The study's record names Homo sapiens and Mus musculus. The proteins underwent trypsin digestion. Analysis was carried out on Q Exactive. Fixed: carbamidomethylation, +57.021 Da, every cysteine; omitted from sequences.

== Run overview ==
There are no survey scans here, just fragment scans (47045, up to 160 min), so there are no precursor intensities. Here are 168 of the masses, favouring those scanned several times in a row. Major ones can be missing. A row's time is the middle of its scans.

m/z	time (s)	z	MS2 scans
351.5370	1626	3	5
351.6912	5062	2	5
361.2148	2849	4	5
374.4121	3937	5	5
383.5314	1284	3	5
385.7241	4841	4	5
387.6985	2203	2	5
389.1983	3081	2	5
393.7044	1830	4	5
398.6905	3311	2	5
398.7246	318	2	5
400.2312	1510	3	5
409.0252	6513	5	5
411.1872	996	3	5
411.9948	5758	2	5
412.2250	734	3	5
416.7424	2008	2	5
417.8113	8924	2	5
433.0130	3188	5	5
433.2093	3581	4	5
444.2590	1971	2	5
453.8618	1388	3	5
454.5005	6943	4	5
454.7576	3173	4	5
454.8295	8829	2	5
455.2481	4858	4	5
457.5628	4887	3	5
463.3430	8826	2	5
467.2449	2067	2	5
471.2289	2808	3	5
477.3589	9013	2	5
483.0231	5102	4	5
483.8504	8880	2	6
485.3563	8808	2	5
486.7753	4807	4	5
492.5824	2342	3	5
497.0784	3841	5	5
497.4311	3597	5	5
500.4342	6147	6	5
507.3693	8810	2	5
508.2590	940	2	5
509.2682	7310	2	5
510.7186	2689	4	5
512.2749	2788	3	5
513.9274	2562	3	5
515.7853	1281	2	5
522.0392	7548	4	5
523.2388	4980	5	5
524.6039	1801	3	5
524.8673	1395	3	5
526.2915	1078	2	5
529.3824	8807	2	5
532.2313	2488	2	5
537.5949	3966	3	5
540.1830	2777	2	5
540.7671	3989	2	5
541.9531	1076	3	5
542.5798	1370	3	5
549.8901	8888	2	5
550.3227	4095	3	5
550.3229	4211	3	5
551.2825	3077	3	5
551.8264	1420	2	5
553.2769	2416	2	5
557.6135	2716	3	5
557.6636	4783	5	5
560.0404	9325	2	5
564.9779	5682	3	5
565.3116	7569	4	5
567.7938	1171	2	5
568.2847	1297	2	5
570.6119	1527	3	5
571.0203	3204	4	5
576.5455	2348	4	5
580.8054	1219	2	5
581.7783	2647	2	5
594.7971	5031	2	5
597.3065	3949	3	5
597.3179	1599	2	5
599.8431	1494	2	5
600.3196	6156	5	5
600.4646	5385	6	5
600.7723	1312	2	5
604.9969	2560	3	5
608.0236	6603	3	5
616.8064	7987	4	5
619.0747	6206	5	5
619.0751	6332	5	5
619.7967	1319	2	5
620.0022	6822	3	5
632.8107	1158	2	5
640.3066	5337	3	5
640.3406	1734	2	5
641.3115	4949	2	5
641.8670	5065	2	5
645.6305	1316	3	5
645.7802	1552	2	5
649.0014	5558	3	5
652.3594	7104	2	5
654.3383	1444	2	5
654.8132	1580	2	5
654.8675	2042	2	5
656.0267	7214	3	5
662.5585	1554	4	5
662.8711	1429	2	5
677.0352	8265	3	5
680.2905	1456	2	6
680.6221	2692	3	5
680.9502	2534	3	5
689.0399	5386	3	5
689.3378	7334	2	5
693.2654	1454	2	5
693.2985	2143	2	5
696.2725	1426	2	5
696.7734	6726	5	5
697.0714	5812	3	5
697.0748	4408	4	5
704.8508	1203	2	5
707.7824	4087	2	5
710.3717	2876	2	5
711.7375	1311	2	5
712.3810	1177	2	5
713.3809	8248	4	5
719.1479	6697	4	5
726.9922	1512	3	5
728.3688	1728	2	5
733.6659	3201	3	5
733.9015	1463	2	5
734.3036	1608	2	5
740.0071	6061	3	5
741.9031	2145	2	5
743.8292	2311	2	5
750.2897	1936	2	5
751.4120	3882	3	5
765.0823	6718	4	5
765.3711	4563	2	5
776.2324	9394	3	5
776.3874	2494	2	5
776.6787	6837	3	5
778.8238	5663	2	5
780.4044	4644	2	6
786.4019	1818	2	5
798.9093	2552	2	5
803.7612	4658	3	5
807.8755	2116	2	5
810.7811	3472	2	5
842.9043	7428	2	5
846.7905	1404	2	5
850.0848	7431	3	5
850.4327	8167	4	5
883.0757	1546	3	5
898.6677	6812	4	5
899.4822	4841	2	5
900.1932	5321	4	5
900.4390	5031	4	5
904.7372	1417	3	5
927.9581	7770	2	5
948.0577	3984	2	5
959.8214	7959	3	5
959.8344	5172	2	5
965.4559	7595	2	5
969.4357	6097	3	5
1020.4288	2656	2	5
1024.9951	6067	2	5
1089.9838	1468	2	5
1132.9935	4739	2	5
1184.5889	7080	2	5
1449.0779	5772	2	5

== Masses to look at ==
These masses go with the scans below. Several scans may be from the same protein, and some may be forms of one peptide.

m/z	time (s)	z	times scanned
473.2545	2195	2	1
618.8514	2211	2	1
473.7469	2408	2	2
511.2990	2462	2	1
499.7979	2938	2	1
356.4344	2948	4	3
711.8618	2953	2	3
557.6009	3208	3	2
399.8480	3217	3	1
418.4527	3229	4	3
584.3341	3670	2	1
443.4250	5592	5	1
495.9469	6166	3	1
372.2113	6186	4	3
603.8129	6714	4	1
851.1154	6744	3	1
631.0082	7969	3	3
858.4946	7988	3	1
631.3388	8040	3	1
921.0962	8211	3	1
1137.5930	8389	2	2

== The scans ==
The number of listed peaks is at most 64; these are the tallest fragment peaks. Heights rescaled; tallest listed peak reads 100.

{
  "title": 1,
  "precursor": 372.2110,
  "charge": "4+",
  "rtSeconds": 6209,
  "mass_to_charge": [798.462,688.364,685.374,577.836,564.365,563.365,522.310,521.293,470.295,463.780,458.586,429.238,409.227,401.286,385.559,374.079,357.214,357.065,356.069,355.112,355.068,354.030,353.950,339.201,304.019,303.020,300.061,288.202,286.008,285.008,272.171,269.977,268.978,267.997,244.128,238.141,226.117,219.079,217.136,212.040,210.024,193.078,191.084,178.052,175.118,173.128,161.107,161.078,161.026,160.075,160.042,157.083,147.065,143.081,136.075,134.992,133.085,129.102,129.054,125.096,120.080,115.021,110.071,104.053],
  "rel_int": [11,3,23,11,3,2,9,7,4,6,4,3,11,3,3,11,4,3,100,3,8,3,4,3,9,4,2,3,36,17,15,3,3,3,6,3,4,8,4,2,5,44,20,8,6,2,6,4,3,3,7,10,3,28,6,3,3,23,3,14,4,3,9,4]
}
Sequence: ISMLDKIYIHPR (prob. 99%)
Source protein: Prothrombin (F2, P00735, Bos taurus), a common contaminant
Identified fragments: 104.053 [M immonium], 110.071 [H immonium], 136.075 [Y immonium], 173.128 [a2], 175.118 [y1], 272.171 [y2], 357.214 [LDK internal], 385.559 [y9^3+], 409.227 [y3], 429.238 [y10^3+], 463.780 [y7^2+], 470.295 [LDKI internal], 521.293 [y8^2+], 522.310 [y4], 577.836 [y9^2+], 685.374 [y5], 688.364 [b6], 798.462 [y6]

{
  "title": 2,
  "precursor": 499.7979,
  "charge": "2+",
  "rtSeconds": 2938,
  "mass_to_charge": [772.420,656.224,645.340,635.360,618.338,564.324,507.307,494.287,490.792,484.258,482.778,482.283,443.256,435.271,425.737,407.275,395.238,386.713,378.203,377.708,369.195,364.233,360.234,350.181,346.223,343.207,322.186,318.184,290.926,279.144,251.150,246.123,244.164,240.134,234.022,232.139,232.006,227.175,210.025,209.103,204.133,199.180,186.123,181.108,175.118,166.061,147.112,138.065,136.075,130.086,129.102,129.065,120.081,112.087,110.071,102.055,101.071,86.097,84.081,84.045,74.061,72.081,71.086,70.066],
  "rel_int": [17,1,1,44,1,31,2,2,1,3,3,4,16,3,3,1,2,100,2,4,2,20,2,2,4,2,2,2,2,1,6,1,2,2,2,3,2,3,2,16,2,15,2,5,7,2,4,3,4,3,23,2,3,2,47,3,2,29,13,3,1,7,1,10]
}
Sequence: LLHAGFKGR (prob. 99%)
Source protein: Prothrombin (F2, P00735, Bos taurus), a common contaminant
Identified fragments: 84.081 [K-NH3 immonium], 86.097 [L/I immonium], 101.071 [AG-CO internal], 110.071 [H immonium], 112.087 [R-NH3 immonium], 120.081 [F immonium], 129.065 [AG internal], 175.118 [y1], 181.108 [HA-CO internal], 186.123 [KG internal], 199.180 [a2], 209.103 [HA internal], 227.175 [b2], 232.139 [y2], 251.150 [LH internal], 318.184 [y6^2+], 322.186 [LHA internal], 343.207 [y3-NH3], 346.223 [b3-H2O], 360.234 [y3], 364.233 [b3], 378.203 [y7-NH3^2+], 386.713 [y7^2+], 407.275 [a4], 435.271 [b4], 443.256 [y8^2+], 490.792 [precursor-H2O^2+], 507.307 [y4], 564.324 [y5], 618.338 [y6-NH3], 635.360 [y6], 772.420 [y7]

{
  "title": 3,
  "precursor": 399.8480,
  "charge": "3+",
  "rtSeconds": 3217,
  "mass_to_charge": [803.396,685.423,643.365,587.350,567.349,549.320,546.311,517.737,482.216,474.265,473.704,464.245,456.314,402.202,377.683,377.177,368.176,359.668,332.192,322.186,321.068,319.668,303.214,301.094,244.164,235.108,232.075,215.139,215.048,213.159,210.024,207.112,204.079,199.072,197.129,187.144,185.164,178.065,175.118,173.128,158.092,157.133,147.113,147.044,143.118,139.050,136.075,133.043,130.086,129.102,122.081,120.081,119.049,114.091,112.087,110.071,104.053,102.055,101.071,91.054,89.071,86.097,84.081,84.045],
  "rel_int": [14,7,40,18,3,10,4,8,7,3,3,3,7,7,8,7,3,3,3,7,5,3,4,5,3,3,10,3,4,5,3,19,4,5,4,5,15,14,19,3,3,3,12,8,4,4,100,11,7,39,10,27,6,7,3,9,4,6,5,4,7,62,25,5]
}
Sequence: YACCPGWKR (prob. 99%)
Source protein: Epidermal growth factor-like protein 7 (EGFL7, Q9UHF1)
Identified fragments: 84.081 [K-NH3 immonium], 112.087 [R-NH3 immonium], 133.043 [C(cam) immonium], 136.075 [Y immonium], 158.092 [y1-NH3], 175.118 [y1], 207.112 [a2], 235.108 [b2], 303.214 [y2], 322.186 [y5^2+], 402.202 [y6^2+], 473.704 [y7-NH3^2+], 482.216 [y7^2+], 517.737 [y8^2+], 546.311 [y4], 643.365 [y5], 803.396 [y6]

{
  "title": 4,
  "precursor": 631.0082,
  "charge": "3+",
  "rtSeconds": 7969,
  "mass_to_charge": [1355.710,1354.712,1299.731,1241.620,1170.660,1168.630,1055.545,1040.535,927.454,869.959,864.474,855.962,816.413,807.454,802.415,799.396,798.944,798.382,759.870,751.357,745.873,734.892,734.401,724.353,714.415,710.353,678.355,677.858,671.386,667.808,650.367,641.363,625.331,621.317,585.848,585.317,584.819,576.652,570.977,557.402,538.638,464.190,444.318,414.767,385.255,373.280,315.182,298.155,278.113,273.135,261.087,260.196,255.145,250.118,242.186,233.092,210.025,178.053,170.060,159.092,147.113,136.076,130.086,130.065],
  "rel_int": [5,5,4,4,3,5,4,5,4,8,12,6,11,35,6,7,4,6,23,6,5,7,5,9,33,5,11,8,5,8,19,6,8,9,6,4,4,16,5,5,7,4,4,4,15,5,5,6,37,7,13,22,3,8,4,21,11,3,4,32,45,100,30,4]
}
Sequence: YNWKENLDRDIALLK (prob. 99%)
Source protein: Prothrombin (F2, P00735, Bos taurus), a common contaminant
Identified fragments: 130.086 [y1-NH3], 136.076 [Y immonium], 147.113 [y1], 159.092 [W immonium], 242.186 [y2-H2O], 250.118 [a2], 260.196 [y2], 261.087 [b2-NH3], 278.113 [b2], 315.182 [WK internal], 373.280 [y3], 414.767 [y7^2+], 444.318 [y4], 464.190 [b3], 538.638 [y13^3+], 557.402 [y5], 576.652 [y14^3+], 585.848 [y10^2+], 625.331 [precursor-NH3^3+], 641.363 [y11-H2O^2+], 650.367 [y11^2+], 667.808 [b10^2+], 714.415 [y12^2+], 724.353 [b11^2+], 751.357 [b12-NH3^2+], 759.870 [b12^2+], 798.944 [y13-NH3^2+], 807.454 [y13^2+], 816.413 [b13^2+], 855.962 [y14-NH3^2+], 864.474 [y14^2+], 1299.731 [y11]

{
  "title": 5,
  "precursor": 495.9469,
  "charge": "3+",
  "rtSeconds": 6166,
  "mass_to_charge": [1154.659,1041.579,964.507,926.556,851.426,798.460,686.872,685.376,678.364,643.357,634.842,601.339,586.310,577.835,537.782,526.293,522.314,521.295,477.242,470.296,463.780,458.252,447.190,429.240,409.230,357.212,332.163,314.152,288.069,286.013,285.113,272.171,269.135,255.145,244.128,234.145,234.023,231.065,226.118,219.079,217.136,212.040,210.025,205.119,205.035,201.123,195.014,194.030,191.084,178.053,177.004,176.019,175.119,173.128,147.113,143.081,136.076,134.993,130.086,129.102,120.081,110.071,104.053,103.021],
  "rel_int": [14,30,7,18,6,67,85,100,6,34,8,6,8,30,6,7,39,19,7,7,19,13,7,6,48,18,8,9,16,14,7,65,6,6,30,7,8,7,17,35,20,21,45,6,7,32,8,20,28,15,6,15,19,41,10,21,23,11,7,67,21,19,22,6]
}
The same neutral mass as scan 1, at another charge. Shared peaks include that scan's y3, y4, y5, y6, y7^2+, y8^2+, y9^2+ and y10^3+.
Sequence: ISMLDKIYIHPR (prob. 99%)
Source protein: Prothrombin (F2, P00735, Bos taurus), a common contaminant
Identified fragments: 104.053 [M immonium], 110.071 [H immonium], 136.076 [Y immonium], 173.128 [a2], 175.119 [y1], 191.084 [SM-CO internal], 201.123 [b2], 205.119 [y3^2+], 219.079 [SM internal], 244.128 [DK internal], 255.145 [y2-NH3], 272.171 [y2], 314.152 [b3-H2O], 332.163 [b3], 357.212 [LDK internal], 409.230 [y3], 429.240 [y10^3+], 447.190 [SMLD internal], 458.252 [y11^3+], 463.780 [y7^2+], 470.296 [LDKI internal], 521.295 [y8^2+], 522.314 [y4], 577.835 [y9^2+], 634.842 [y10-NH3^2+], 643.357 [y10^2+], 678.364 [y11-NH3^2+], 685.376 [y5], 686.872 [y11^2+], 798.460 [y6], 926.556 [y7], 964.507 [b8], 1041.579 [y8], 1154.659 [y9]

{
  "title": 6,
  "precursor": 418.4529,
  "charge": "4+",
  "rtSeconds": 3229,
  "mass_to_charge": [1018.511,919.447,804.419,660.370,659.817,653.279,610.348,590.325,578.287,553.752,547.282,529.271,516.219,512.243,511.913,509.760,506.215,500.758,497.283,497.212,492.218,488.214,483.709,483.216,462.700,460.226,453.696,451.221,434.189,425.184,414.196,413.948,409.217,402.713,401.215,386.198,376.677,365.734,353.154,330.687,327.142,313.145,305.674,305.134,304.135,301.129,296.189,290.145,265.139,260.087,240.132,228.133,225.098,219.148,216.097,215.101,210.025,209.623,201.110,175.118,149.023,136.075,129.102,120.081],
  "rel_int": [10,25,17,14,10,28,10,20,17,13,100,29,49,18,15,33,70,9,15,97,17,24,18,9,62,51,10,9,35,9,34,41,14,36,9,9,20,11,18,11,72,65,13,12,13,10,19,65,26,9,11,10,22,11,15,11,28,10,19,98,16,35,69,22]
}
Sequence: HSQYHVDGSLEKDR (prob. 99%)
Source protein: Serine/threonine-protein phosphatase PGAM5, mitochondrial (PGAM5, Q96HS1)
Identified fragments: 136.075 [Y immonium], 175.118 [y1], 201.110 [y3-NH3^2+], 209.623 [y3^2+], 215.101 [VD internal], 216.097 [SQ internal], 225.098 [b2], 260.087 [DGS internal], 265.139 [y4-H2O^2+], 290.145 [y2], 301.129 [YH internal], 327.142 [b5^2+], 330.687 [y5^2+], 353.154 [b3], 376.677 [b6^2+], 401.215 [y3-NH3], 402.713 [y7^2+], 413.948 [precursor-H2O^4+], 414.196 [precursor-NH3^4+], 425.184 [b7-H2O^2+], 434.189 [b7^2+], 451.221 [y8-H2O^2+], 453.696 [b8-H2O^2+], 460.226 [y8^2+], 462.700 [b8^2+], 497.212 [b9-H2O^2+], 500.758 [y9-H2O^2+], 506.215 [b9^2+], 509.760 [y9^2+], 511.913 [y13^3+], 512.243 [y13^3+ isotope], 516.219 [b4], 529.271 [y4-H2O], 547.282 [y4], 553.752 [b10-H2O^2+], 578.287 [y10^2+], 653.279 [b5], 659.817 [y11^2+], 660.370 [y5], 804.419 [y7], 919.447 [y8], 1018.511 [y9]

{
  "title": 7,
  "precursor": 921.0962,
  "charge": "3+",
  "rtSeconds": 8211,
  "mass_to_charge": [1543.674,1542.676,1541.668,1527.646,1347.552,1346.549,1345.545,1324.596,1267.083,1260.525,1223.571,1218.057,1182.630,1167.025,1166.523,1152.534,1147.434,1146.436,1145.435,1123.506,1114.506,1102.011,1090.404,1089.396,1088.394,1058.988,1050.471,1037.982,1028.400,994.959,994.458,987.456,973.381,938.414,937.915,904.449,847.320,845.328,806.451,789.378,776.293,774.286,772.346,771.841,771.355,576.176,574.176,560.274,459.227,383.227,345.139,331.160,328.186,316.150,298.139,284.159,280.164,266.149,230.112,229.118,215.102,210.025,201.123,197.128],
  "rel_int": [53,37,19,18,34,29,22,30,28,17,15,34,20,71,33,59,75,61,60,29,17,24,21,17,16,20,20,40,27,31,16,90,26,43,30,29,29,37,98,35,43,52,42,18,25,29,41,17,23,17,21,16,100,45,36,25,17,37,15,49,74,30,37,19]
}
Sequence: IDSLSEQISFLEEQLGSCSCKKDS isolated at M+1 (prob. 75%) or IDSLSEQ(+0.98)ISFLEEQLGSCSCKKDS (prob. 15%)
Source protein: Epidermal growth factor-like protein 7 (EGFL7, Q9UHF1)
Identified fragments (best match): 201.123 [a2], 229.118 [b2], 298.139 [b3-H2O], 316.150 [b3], 331.160 [y3-H2O], 937.915 [y16^2+], 938.414 [y16^2+ isotope], 994.458 [y17^2+], 994.959 [y17^2+ isotope], 1166.523 [y20^2+], 1167.025 [y20^2+ isotope], 1527.646 [y13]

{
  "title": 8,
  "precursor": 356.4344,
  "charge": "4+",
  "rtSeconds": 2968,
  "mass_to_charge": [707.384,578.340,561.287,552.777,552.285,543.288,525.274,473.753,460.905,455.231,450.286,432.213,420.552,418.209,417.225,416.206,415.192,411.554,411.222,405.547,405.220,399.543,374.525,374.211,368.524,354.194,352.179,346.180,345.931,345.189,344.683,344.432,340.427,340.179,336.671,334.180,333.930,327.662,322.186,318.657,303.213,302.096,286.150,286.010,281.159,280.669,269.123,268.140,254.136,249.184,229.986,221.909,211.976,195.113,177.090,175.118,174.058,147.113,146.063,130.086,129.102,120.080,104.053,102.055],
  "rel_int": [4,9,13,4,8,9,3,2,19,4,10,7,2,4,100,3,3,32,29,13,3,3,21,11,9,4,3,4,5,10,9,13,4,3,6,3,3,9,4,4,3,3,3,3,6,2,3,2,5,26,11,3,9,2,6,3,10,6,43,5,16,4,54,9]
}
Sequence: (+42.01)-MEREKEQFRK (prob. 90%) or MEREK(+42.01)EQFRK (prob. 10%)
Source protein: Isoform 3 of Heterogeneous nuclear ribonucleoproteins A2/B1 (Hnrnpa2b1, O88569-3, Mus musculus) (or a close relative)
Identified fragments (best match): 102.055 [E immonium], 104.053 [M immonium], 120.080 [F immonium], 129.102 [y1-H2O], 130.086 [y1-NH3], 146.063 [a1], 147.113 [y1], 174.058 [b1], 268.140 [ER-H2O internal], 281.159 [y4-NH3^2+], 286.150 [ER internal], 303.213 [y2], 345.189 [y5-H2O^2+], 352.179 [precursor-NH3^4+], 354.194 [y5^2+], 374.211 [y8^3+], 415.192 [ERE internal], 417.225 [y9^3+], 473.753 [y7-H2O^2+], 543.288 [EREK internal], 578.340 [y4], 707.384 [y5]

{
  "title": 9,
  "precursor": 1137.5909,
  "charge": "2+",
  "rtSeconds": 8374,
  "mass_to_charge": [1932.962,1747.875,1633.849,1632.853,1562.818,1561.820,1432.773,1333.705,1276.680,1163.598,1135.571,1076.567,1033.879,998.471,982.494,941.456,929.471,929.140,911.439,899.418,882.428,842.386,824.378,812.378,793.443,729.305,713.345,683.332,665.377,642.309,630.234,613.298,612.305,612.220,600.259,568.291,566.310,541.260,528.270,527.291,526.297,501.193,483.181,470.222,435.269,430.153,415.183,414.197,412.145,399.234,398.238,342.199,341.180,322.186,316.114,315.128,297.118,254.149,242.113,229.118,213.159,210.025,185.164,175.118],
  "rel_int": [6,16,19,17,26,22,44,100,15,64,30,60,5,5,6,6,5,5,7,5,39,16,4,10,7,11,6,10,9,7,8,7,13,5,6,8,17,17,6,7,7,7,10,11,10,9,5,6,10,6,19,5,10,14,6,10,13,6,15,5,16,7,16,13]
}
Sequence: IVEGQDAEVGLSPWQVMLFR (prob. 90%)
Source protein: Prothrombin (F2, P00735, Bos taurus), a common contaminant
Identified fragments: 175.118 [y1], 185.164 [a2], 213.159 [b2], 229.118 [VE internal], 297.118 [EGQ-H2O internal], 315.128 [EGQ internal], 316.114 [DAE internal], 322.186 [y2], 342.199 [b3], 414.197 [VEGQ internal], 415.183 [DAEV internal], 430.153 [EGQD internal], 435.269 [y3], 566.310 [y4], 642.309 [b6], 665.377 [y5], 713.345 [b7], 793.443 [y6], 824.378 [b8-H2O], 842.386 [b8], 929.471 [y16-H2O^2+], 941.456 [b9], 998.471 [b10], 1076.567 [y8], 1163.598 [y9], 1276.680 [y10], 1333.705 [y11], 1432.773 [y12], 1561.820 [y13], 1562.818 [y13 isotope], 1632.853 [y14], 1633.849 [y14 isotope], 1747.875 [y15], 1932.962 [y17]

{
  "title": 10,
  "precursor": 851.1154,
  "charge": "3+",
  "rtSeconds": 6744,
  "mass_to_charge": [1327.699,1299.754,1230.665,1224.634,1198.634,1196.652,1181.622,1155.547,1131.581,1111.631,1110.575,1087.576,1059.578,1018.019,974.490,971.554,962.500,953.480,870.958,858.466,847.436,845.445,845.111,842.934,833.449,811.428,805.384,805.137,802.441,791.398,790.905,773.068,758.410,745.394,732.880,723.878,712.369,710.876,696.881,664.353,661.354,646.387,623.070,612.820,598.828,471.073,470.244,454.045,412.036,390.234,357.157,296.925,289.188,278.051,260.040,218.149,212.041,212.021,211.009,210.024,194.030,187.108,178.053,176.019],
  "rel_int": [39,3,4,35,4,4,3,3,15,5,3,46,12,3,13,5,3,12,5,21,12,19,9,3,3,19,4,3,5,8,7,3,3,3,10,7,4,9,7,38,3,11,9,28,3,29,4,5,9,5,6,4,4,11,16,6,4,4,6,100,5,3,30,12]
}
Sequence: RPIELSDYIHPVCLPDKQTAAK (prob. 99%)
Source protein: Prothrombin (F2, P00735, Bos taurus), a common contaminant
Identified fragments: 187.108 [y4-NH3^2+], 218.149 [y2], 289.188 [y3], 357.157 [PVC internal], 390.234 [y4], 470.244 [PVCL internal], 612.820 [b10^2+], 646.387 [y6], 664.353 [y12^2+], 710.876 [b12^2+], 723.878 [y13-H2O^2+], 732.880 [y13^2+], 811.428 [b7], 845.111 [precursor-H2O^3+], 845.445 [precursor-NH3^3+], 847.436 [b14^2+], 858.466 [y8], 870.958 [y15^2+], 953.480 [b16^2+], 971.554 [y9], 974.490 [b8], 1059.578 [a9], 1087.576 [b9], 1131.581 [y10], 1224.634 [b10], 1327.699 [y12]

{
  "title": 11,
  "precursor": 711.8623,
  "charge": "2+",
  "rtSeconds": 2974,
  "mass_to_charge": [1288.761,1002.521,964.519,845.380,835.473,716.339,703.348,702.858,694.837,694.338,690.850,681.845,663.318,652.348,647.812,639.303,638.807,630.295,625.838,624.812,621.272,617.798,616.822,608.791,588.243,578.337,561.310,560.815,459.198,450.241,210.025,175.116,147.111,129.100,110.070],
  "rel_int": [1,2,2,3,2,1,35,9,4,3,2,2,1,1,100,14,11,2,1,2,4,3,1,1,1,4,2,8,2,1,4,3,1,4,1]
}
Sequence: (+42.01)-MEREKEQFRK (prob. 99%)
Source protein: Isoform 3 of Heterogeneous nuclear ribonucleoproteins A2/B1 (Hnrnpa2b1, O88569-3, Mus musculus) (or a close relative)
Identified fragments: 147.111 [y1], 459.198 [b3], 560.815 [y8^2+], 561.310 [y4-NH3], 578.337 [y4], 588.243 [b4], 616.822 [y9-NH3^2+], 630.295 [b9-NH3^2+], 638.807 [b9^2+], 639.303 [b9^2+ isotope], 702.858 [precursor-H2O^2+], 703.348 [precursor-NH3^2+], 716.339 [b5], 835.473 [y6], 845.380 [b6], 964.519 [y7]

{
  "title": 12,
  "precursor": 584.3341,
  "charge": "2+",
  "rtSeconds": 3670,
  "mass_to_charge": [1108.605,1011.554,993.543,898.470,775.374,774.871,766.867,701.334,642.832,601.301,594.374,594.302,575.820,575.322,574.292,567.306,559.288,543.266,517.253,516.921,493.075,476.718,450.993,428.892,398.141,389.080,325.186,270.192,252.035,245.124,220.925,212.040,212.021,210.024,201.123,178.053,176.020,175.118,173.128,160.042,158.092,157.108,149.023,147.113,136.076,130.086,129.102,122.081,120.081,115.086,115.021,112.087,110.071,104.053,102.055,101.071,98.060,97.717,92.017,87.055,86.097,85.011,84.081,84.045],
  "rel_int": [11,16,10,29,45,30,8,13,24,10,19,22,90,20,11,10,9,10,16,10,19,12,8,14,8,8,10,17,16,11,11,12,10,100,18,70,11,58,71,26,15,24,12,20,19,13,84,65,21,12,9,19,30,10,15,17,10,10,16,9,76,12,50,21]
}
Sequence: RLPNLPSQSR (prob. 90%)
Source protein: Zinc finger protein 638 (ZNF638, Q14966)
Identified fragments: 84.045 [Q-NH3 immonium], 86.097 [L/I immonium], 87.055 [N immonium], 101.071 [Q immonium], 112.087 [R-NH3 immonium], 157.108 [y1-H2O], 158.092 [y1-NH3], 175.118 [y1], 245.124 [y2-NH3], 270.192 [b2], 325.186 [LPN internal], 574.292 [y5], 575.322 [precursor-H2O^2+], 575.820 [precursor-NH3^2+], 594.374 [b5], 898.470 [y8], 993.543 [b9], 1011.554 [y9]

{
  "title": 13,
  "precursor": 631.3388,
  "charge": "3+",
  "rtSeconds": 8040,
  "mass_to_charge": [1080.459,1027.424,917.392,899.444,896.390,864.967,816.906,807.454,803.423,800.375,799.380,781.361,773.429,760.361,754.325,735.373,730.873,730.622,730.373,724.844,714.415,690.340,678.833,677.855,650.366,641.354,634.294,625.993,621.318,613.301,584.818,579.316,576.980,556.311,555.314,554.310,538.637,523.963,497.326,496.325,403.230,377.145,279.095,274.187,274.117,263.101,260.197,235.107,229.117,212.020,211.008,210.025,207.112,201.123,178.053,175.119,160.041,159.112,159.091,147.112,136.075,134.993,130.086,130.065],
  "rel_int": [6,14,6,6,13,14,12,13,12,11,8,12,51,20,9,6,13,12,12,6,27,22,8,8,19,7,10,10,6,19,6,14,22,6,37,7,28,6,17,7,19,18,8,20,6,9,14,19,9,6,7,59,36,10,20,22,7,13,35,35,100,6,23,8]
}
Compared with scan 4, the neutral mass is about 0.99 Da heavier. Shared peaks include that scan's y1, y2, y11^2+, y12^2+, y13^2+ and y13^3+. Moved by the same mass, divided by the ion's charge: scan 4's b11^2+ to 724.844, b12^2+ to 760.361, b13^2+ to 816.906, y14^2+ to 864.967, y14^3+ to 576.980.
Sequence: YN(+0.98)WKENLDRDIALLK (prob. 99%)
Source protein: Prothrombin (F2, P00735, Bos taurus), a common contaminant
Identified fragments: 130.086 [y1-NH3], 136.075 [Y immonium], 147.112 [y1], 159.091 [W immonium], 260.197 [y2], 279.095 [b2], 538.637 [y13^3+], 576.980 [y14^3+], 650.366 [y11^2+], 714.415 [y12^2+], 724.844 [b11^2+], 760.361 [b12^2+], 807.454 [y13^2+], 816.906 [b13^2+], 864.967 [y14^2+]

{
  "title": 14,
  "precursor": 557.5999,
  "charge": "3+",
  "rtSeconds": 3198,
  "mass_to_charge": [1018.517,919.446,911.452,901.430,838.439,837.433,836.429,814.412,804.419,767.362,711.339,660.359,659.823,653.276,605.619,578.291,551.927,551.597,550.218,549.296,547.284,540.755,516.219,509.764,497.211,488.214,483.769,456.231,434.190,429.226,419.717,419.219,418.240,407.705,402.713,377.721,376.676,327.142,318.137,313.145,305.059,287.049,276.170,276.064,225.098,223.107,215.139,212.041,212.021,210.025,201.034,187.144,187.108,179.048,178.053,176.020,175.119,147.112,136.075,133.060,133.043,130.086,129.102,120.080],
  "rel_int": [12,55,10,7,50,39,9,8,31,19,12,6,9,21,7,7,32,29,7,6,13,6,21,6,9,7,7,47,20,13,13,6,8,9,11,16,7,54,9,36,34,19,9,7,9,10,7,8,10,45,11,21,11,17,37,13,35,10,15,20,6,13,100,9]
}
The same neutral mass as scan 6, in a different charge state. Shared peaks include scan 6's y5, y7, y7^2+, y8, y9, y9^2+, y10^2+ and y11^2+.
Sequence: HSQYHVDGSLEKDR (prob. 99%)
Source protein: Serine/threonine-protein phosphatase PGAM5, mitochondrial (PGAM5, Q96HS1)
Identified fragments: 136.075 [Y immonium], 175.119 [y1], 225.098 [b2], 318.137 [b5-H2O^2+], 327.142 [b5^2+], 376.676 [b6^2+], 402.713 [y7^2+], 418.240 [y3], 434.190 [b7^2+], 497.211 [b9-H2O^2+], 509.764 [y9^2+], 516.219 [b4], 547.284 [y4], 551.597 [precursor-H2O^3+], 551.927 [precursor-NH3^3+], 578.291 [y10^2+], 653.276 [b5], 659.823 [y11^2+], 660.359 [y5], 767.362 [y13^2+], 804.419 [y7], 901.430 [y8-H2O], 919.446 [y8], 1018.517 [y9]

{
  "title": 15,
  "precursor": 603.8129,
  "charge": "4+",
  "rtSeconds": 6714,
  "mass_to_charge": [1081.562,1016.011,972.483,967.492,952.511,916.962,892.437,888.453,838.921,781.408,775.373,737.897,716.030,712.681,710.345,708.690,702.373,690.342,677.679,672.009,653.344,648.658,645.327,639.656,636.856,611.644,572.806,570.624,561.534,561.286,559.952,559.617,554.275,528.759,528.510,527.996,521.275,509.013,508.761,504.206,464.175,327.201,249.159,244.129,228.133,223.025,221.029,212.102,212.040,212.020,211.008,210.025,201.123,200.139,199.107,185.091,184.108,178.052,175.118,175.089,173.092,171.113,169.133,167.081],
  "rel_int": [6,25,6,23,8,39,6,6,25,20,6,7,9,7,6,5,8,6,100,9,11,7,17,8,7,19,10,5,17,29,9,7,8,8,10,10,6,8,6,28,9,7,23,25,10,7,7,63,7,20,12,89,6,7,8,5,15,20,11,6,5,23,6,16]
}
Sequence: VAPNPTGVDSAMKEEVQRLQSR (prob. 99%)
Source protein: Epidermal growth factor-like protein 7 (EGFL7, Q9UHF1)
Identified fragments: 171.113 [b2], 175.118 [y1], 521.275 [y13^3+], 559.617 [y14^3+], 559.952 [y14^3+ isotope], 561.286 [y20^4+], 561.534 [y20^4+ isotope], 572.806 [y9^2+], 611.644 [y16^3+], 636.856 [y10^2+], 645.327 [y17^3+], 677.679 [y18^3+], 690.342 [b14-H2O^2+], 702.373 [y11^2+], 737.897 [y12^2+], 781.408 [y13^2+], 838.921 [y14^2+], 888.453 [y15^2+], 916.962 [y16^2+], 967.492 [y17^2+], 1016.011 [y18^2+]

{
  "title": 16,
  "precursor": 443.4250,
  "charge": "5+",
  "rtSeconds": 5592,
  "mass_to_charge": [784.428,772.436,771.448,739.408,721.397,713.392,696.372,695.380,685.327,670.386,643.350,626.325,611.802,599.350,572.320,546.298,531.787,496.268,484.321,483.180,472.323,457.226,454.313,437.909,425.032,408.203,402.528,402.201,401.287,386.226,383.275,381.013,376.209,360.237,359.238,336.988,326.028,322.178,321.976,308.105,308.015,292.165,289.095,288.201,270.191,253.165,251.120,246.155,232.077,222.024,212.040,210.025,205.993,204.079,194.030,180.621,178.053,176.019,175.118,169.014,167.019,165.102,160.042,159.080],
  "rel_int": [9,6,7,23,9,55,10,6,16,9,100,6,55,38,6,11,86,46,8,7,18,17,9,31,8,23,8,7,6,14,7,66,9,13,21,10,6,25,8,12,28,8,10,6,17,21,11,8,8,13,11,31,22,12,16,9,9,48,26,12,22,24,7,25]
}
Sequence: IRITDNMFCAGYKPGEGKR (prob. 99%)
Source protein: Prothrombin (F2, P00735, Bos taurus), a common contaminant
Identified fragments: 175.118 [y1], 180.621 [y3^2+], 253.165 [b2-NH3], 270.191 [b2], 289.095 [CAG internal], 292.165 [YK internal], 308.105 [FC internal], 322.178 [y6^2+], 360.237 [y3], 383.275 [b3], 386.226 [y7^2+], 408.203 [y11^3+], 457.226 [y12^3+], 484.321 [b4], 496.268 [y9^2+], 531.787 [y10^2+], 546.298 [y5], 599.350 [b5], 611.802 [y11^2+], 626.325 [y6-NH3], 643.350 [y6], 695.380 [b6-H2O], 696.372 [b6-NH3], 713.392 [b6], 771.448 [y7]

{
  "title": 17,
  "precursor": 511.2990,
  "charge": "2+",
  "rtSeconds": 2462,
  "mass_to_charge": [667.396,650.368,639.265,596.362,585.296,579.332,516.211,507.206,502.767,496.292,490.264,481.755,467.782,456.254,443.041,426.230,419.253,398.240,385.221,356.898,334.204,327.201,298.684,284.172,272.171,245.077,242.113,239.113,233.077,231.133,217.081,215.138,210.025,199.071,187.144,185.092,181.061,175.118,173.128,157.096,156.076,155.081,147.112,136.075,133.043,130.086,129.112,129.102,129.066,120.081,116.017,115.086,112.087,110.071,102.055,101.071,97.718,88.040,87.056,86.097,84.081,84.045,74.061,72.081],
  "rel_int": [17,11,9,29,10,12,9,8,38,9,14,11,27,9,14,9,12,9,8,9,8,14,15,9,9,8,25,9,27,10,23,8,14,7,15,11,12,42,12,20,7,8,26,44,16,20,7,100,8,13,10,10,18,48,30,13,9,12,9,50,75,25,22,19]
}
Sequence: SPGLAPARPR (prob. 99%)
Source protein: Epidermal growth factor-like protein 7 (EGFL7, Q9UHF1)
Identified fragments: 86.097 [L/I immonium], 112.087 [R-NH3 immonium], 129.112 [R immonium], 157.096 [a2], 175.118 [y1], 185.092 [b2], 242.113 [b3], 272.171 [y2], 298.684 [y5^2+], 334.204 [y6^2+], 398.240 [a5], 419.253 [y8^2+], 426.230 [b5], 467.782 [y9^2+], 579.332 [y5-NH3], 596.362 [y5], 650.368 [y6-NH3], 667.396 [y6]

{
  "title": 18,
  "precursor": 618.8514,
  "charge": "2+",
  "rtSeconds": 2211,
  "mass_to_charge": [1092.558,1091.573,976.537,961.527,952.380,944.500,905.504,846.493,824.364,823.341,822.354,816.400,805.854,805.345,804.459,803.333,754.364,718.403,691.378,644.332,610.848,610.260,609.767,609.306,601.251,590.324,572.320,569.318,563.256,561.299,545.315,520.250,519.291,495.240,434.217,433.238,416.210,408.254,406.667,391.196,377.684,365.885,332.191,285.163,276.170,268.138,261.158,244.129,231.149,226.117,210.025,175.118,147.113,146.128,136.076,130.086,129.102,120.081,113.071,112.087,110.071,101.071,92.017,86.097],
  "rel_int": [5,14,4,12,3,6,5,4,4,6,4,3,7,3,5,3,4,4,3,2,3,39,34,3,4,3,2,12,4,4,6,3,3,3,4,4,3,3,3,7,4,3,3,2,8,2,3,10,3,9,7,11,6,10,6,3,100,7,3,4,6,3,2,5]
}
Sequence: no peptide assigned

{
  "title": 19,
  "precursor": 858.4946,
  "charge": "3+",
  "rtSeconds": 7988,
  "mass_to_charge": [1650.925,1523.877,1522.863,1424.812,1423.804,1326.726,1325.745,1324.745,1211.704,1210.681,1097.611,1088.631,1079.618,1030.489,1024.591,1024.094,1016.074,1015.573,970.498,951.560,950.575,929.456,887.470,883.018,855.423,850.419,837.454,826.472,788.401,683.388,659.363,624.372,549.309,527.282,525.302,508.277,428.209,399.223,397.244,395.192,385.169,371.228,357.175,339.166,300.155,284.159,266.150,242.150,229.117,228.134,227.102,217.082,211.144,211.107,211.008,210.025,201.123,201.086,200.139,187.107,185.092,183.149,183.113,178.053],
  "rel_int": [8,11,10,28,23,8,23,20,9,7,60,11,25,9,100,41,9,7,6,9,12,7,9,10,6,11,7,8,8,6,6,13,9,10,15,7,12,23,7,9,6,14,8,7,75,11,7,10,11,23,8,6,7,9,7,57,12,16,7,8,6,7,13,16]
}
Sequence: VAEVQPSVLQVVNLPLVERPVCK (prob. 90%)
Source protein: Prothrombin (F2, P00735, Bos taurus), a common contaminant
Identified fragments: 266.150 [PSV-H2O internal], 284.159 [PSV internal], 300.155 [b3], 339.166 [EVQ-H2O internal], 357.175 [EVQ internal], 371.228 [a4], 397.244 [PSVL internal], 399.223 [b4], 428.209 [AEVQ internal], 525.302 [PSVLQ internal], 527.282 [b5], 549.309 [y9^2+], 624.372 [PSVLQV internal], 659.363 [y5], 788.401 [y6], 887.470 [y7], 1015.573 [y18-NH3^2+], 1016.074 [y18-NH3^2+ isotope], 1024.094 [y18^2+], 1079.618 [y9-H2O], 1097.611 [y9], 1210.681 [y10], 1324.745 [y11], 1325.745 [y11 isotope], 1423.804 [y12], 1424.812 [y12 isotope], 1522.863 [y13], 1523.877 [y13 isotope], 1650.925 [y14]

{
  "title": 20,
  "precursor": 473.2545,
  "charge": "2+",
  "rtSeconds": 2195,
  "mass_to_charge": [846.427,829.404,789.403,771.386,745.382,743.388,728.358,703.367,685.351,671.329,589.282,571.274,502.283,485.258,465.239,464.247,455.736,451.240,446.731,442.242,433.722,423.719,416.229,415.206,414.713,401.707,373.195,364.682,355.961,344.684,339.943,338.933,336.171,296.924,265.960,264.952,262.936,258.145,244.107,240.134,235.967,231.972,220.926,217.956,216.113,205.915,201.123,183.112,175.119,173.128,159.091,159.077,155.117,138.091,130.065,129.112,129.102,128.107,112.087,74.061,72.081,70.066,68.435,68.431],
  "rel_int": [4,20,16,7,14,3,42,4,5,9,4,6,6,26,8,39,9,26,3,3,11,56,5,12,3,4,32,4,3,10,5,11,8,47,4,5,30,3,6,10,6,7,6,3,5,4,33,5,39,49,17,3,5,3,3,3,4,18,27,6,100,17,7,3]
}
Sequence: VTGWGNRR (prob. 99%)
Source protein: Prothrombin (F2, P00735, Bos taurus), a common contaminant
Identified fragments: 72.081 [V immonium], 74.061 [T immonium], 112.087 [R-NH3 immonium], 129.112 [R immonium], 159.077 [TG internal], 159.091 [W immonium], 173.128 [a2], 175.119 [y1], 183.112 [b2-H2O], 201.123 [b2], 216.113 [GW-CO internal], 240.134 [b3-H2O], 244.107 [GW internal], 258.145 [b3], 336.171 [y5-NH3^2+], 344.684 [y5^2+], 364.682 [y6-NH3^2+], 373.195 [y6^2+], 414.713 [y7-H2O^2+], 415.206 [y7-NH3^2+], 423.719 [y7^2+], 464.247 [precursor-H2O^2+], 485.258 [y4-NH3], 502.283 [y4], 671.329 [y5-NH3], 728.358 [y6-NH3], 743.388 [a7], 745.382 [y6], 771.386 [b7], 829.404 [y7-NH3], 846.427 [y7]

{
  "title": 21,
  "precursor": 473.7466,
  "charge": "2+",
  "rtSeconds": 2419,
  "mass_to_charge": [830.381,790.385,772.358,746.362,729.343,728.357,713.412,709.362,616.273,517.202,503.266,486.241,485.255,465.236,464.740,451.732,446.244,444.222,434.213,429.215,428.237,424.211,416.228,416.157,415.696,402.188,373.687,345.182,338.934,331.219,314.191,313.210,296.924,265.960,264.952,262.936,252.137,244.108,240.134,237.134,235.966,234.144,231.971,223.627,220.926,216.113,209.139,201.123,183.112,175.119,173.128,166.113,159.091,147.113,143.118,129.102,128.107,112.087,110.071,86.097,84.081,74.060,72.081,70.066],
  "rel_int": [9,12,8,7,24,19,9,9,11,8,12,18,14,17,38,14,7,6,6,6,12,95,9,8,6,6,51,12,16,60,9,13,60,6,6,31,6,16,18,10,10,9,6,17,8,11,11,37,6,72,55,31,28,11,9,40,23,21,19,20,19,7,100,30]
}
Relative to scan 20, this peptide measures about 0.98 Da heavier. Recurring here: that scan's b2 and y1. Moved by the same mass, divided by the ion's charge: that scan's y4 to 503.266, y5^2+ to 345.182, y6 to 746.362, y6^2+ to 373.687, y7^2+ to 424.211.
Sequence: VTGWGN(+0.98)RR (prob. 99%)
Source protein: Prothrombin (F2, P00735, Bos taurus), a common contaminant
Identified fragments: 72.081 [V immonium], 74.060 [T immonium], 112.087 [R-NH3 immonium], 159.091 [W immonium], 173.128 [a2], 175.119 [y1], 183.112 [b2-H2O], 201.123 [b2], 216.113 [GW-CO internal], 240.134 [b3-H2O], 244.108 [GW internal], 252.137 [y4^2+], 313.210 [y2-H2O], 314.191 [y2-NH3], 331.219 [y2], 345.182 [y5^2+], 373.687 [y6^2+], 415.696 [y7-NH3^2+], 416.157 [GWGN(+0.98) internal], 416.228 [a4], 424.211 [y7^2+], 428.237 [y3-H2O], 429.215 [y3-NH3], 444.222 [b4], 446.244 [y3], 464.740 [precursor-H2O^2+], 465.236 [precursor-NH3^2+], 485.255 [y4-H2O], 486.241 [y4-NH3], 503.266 [y4], 616.273 [b6], 729.343 [y6-NH3], 746.362 [y6], 830.381 [y7-NH3]

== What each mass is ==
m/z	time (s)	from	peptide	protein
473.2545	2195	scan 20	VTGWGNRR	F2 of Bos taurus, a contaminant
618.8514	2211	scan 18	not assigned	-
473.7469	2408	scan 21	VTGWGN(+0.98)RR	F2 of Bos taurus, a contaminant
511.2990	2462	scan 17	SPGLAPARPR	EGFL7
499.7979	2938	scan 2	LLHAGFKGR	F2 of Bos taurus, a contaminant
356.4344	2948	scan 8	(+42.01)-MEREKEQFRK (site uncertain)	Hnrnpa2b1 (or a close relative)
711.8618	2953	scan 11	(+42.01)-MEREKEQFRK	Hnrnpa2b1 (or a close relative)
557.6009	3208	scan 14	HSQYHVDGSLEKDR	PGAM5
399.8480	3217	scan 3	YACCPGWKR	EGFL7
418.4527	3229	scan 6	HSQYHVDGSLEKDR	PGAM5
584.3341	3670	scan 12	RLPNLPSQSR	ZNF638
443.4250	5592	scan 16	IRITDNMFCAGYKPGEGKR	F2 of Bos taurus, a contaminant
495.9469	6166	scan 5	ISMLDKIYIHPR	F2 of Bos taurus, a contaminant
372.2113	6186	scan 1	ISMLDKIYIHPR	F2 of Bos taurus, a contaminant
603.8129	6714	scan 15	VAPNPTGVDSAMKEEVQRLQSR	EGFL7
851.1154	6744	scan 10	RPIELSDYIHPVCLPDKQTAAK	F2 of Bos taurus, a contaminant
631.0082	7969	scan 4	YNWKENLDRDIALLK	F2 of Bos taurus, a contaminant
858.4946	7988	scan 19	VAEVQPSVLQVVNLPLVERPVCK	F2 of Bos taurus, a contaminant
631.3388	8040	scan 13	YN(+0.98)WKENLDRDIALLK	F2 of Bos taurus, a contaminant
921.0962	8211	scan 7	IDSLSEQISFLEEQLGSCSCKKDS isolated at M+1 (uncertain)	EGFL7
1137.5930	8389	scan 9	IVEGQDAEVGLSPWQVMLFR	F2 of Bos taurus, a contaminant

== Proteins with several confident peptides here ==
- Scans 1, 2, 4, 5, 9, 10, 13, 16, 19, 20 and 21: 8 peptides of Prothrombin (F2, P00735, Bos taurus), a common contaminant. These scans cover residues 367-386, 444-470, 473-511, 518-540 and 545-563 of its 625 residues.
- Scans 3, 7, 15 and 17: 4 peptides of Epidermal growth factor-like protein 7 (EGFL7, Q9UHF1). These scans cover residues 76-94, 185-206 and 250-273 of its 273 residues.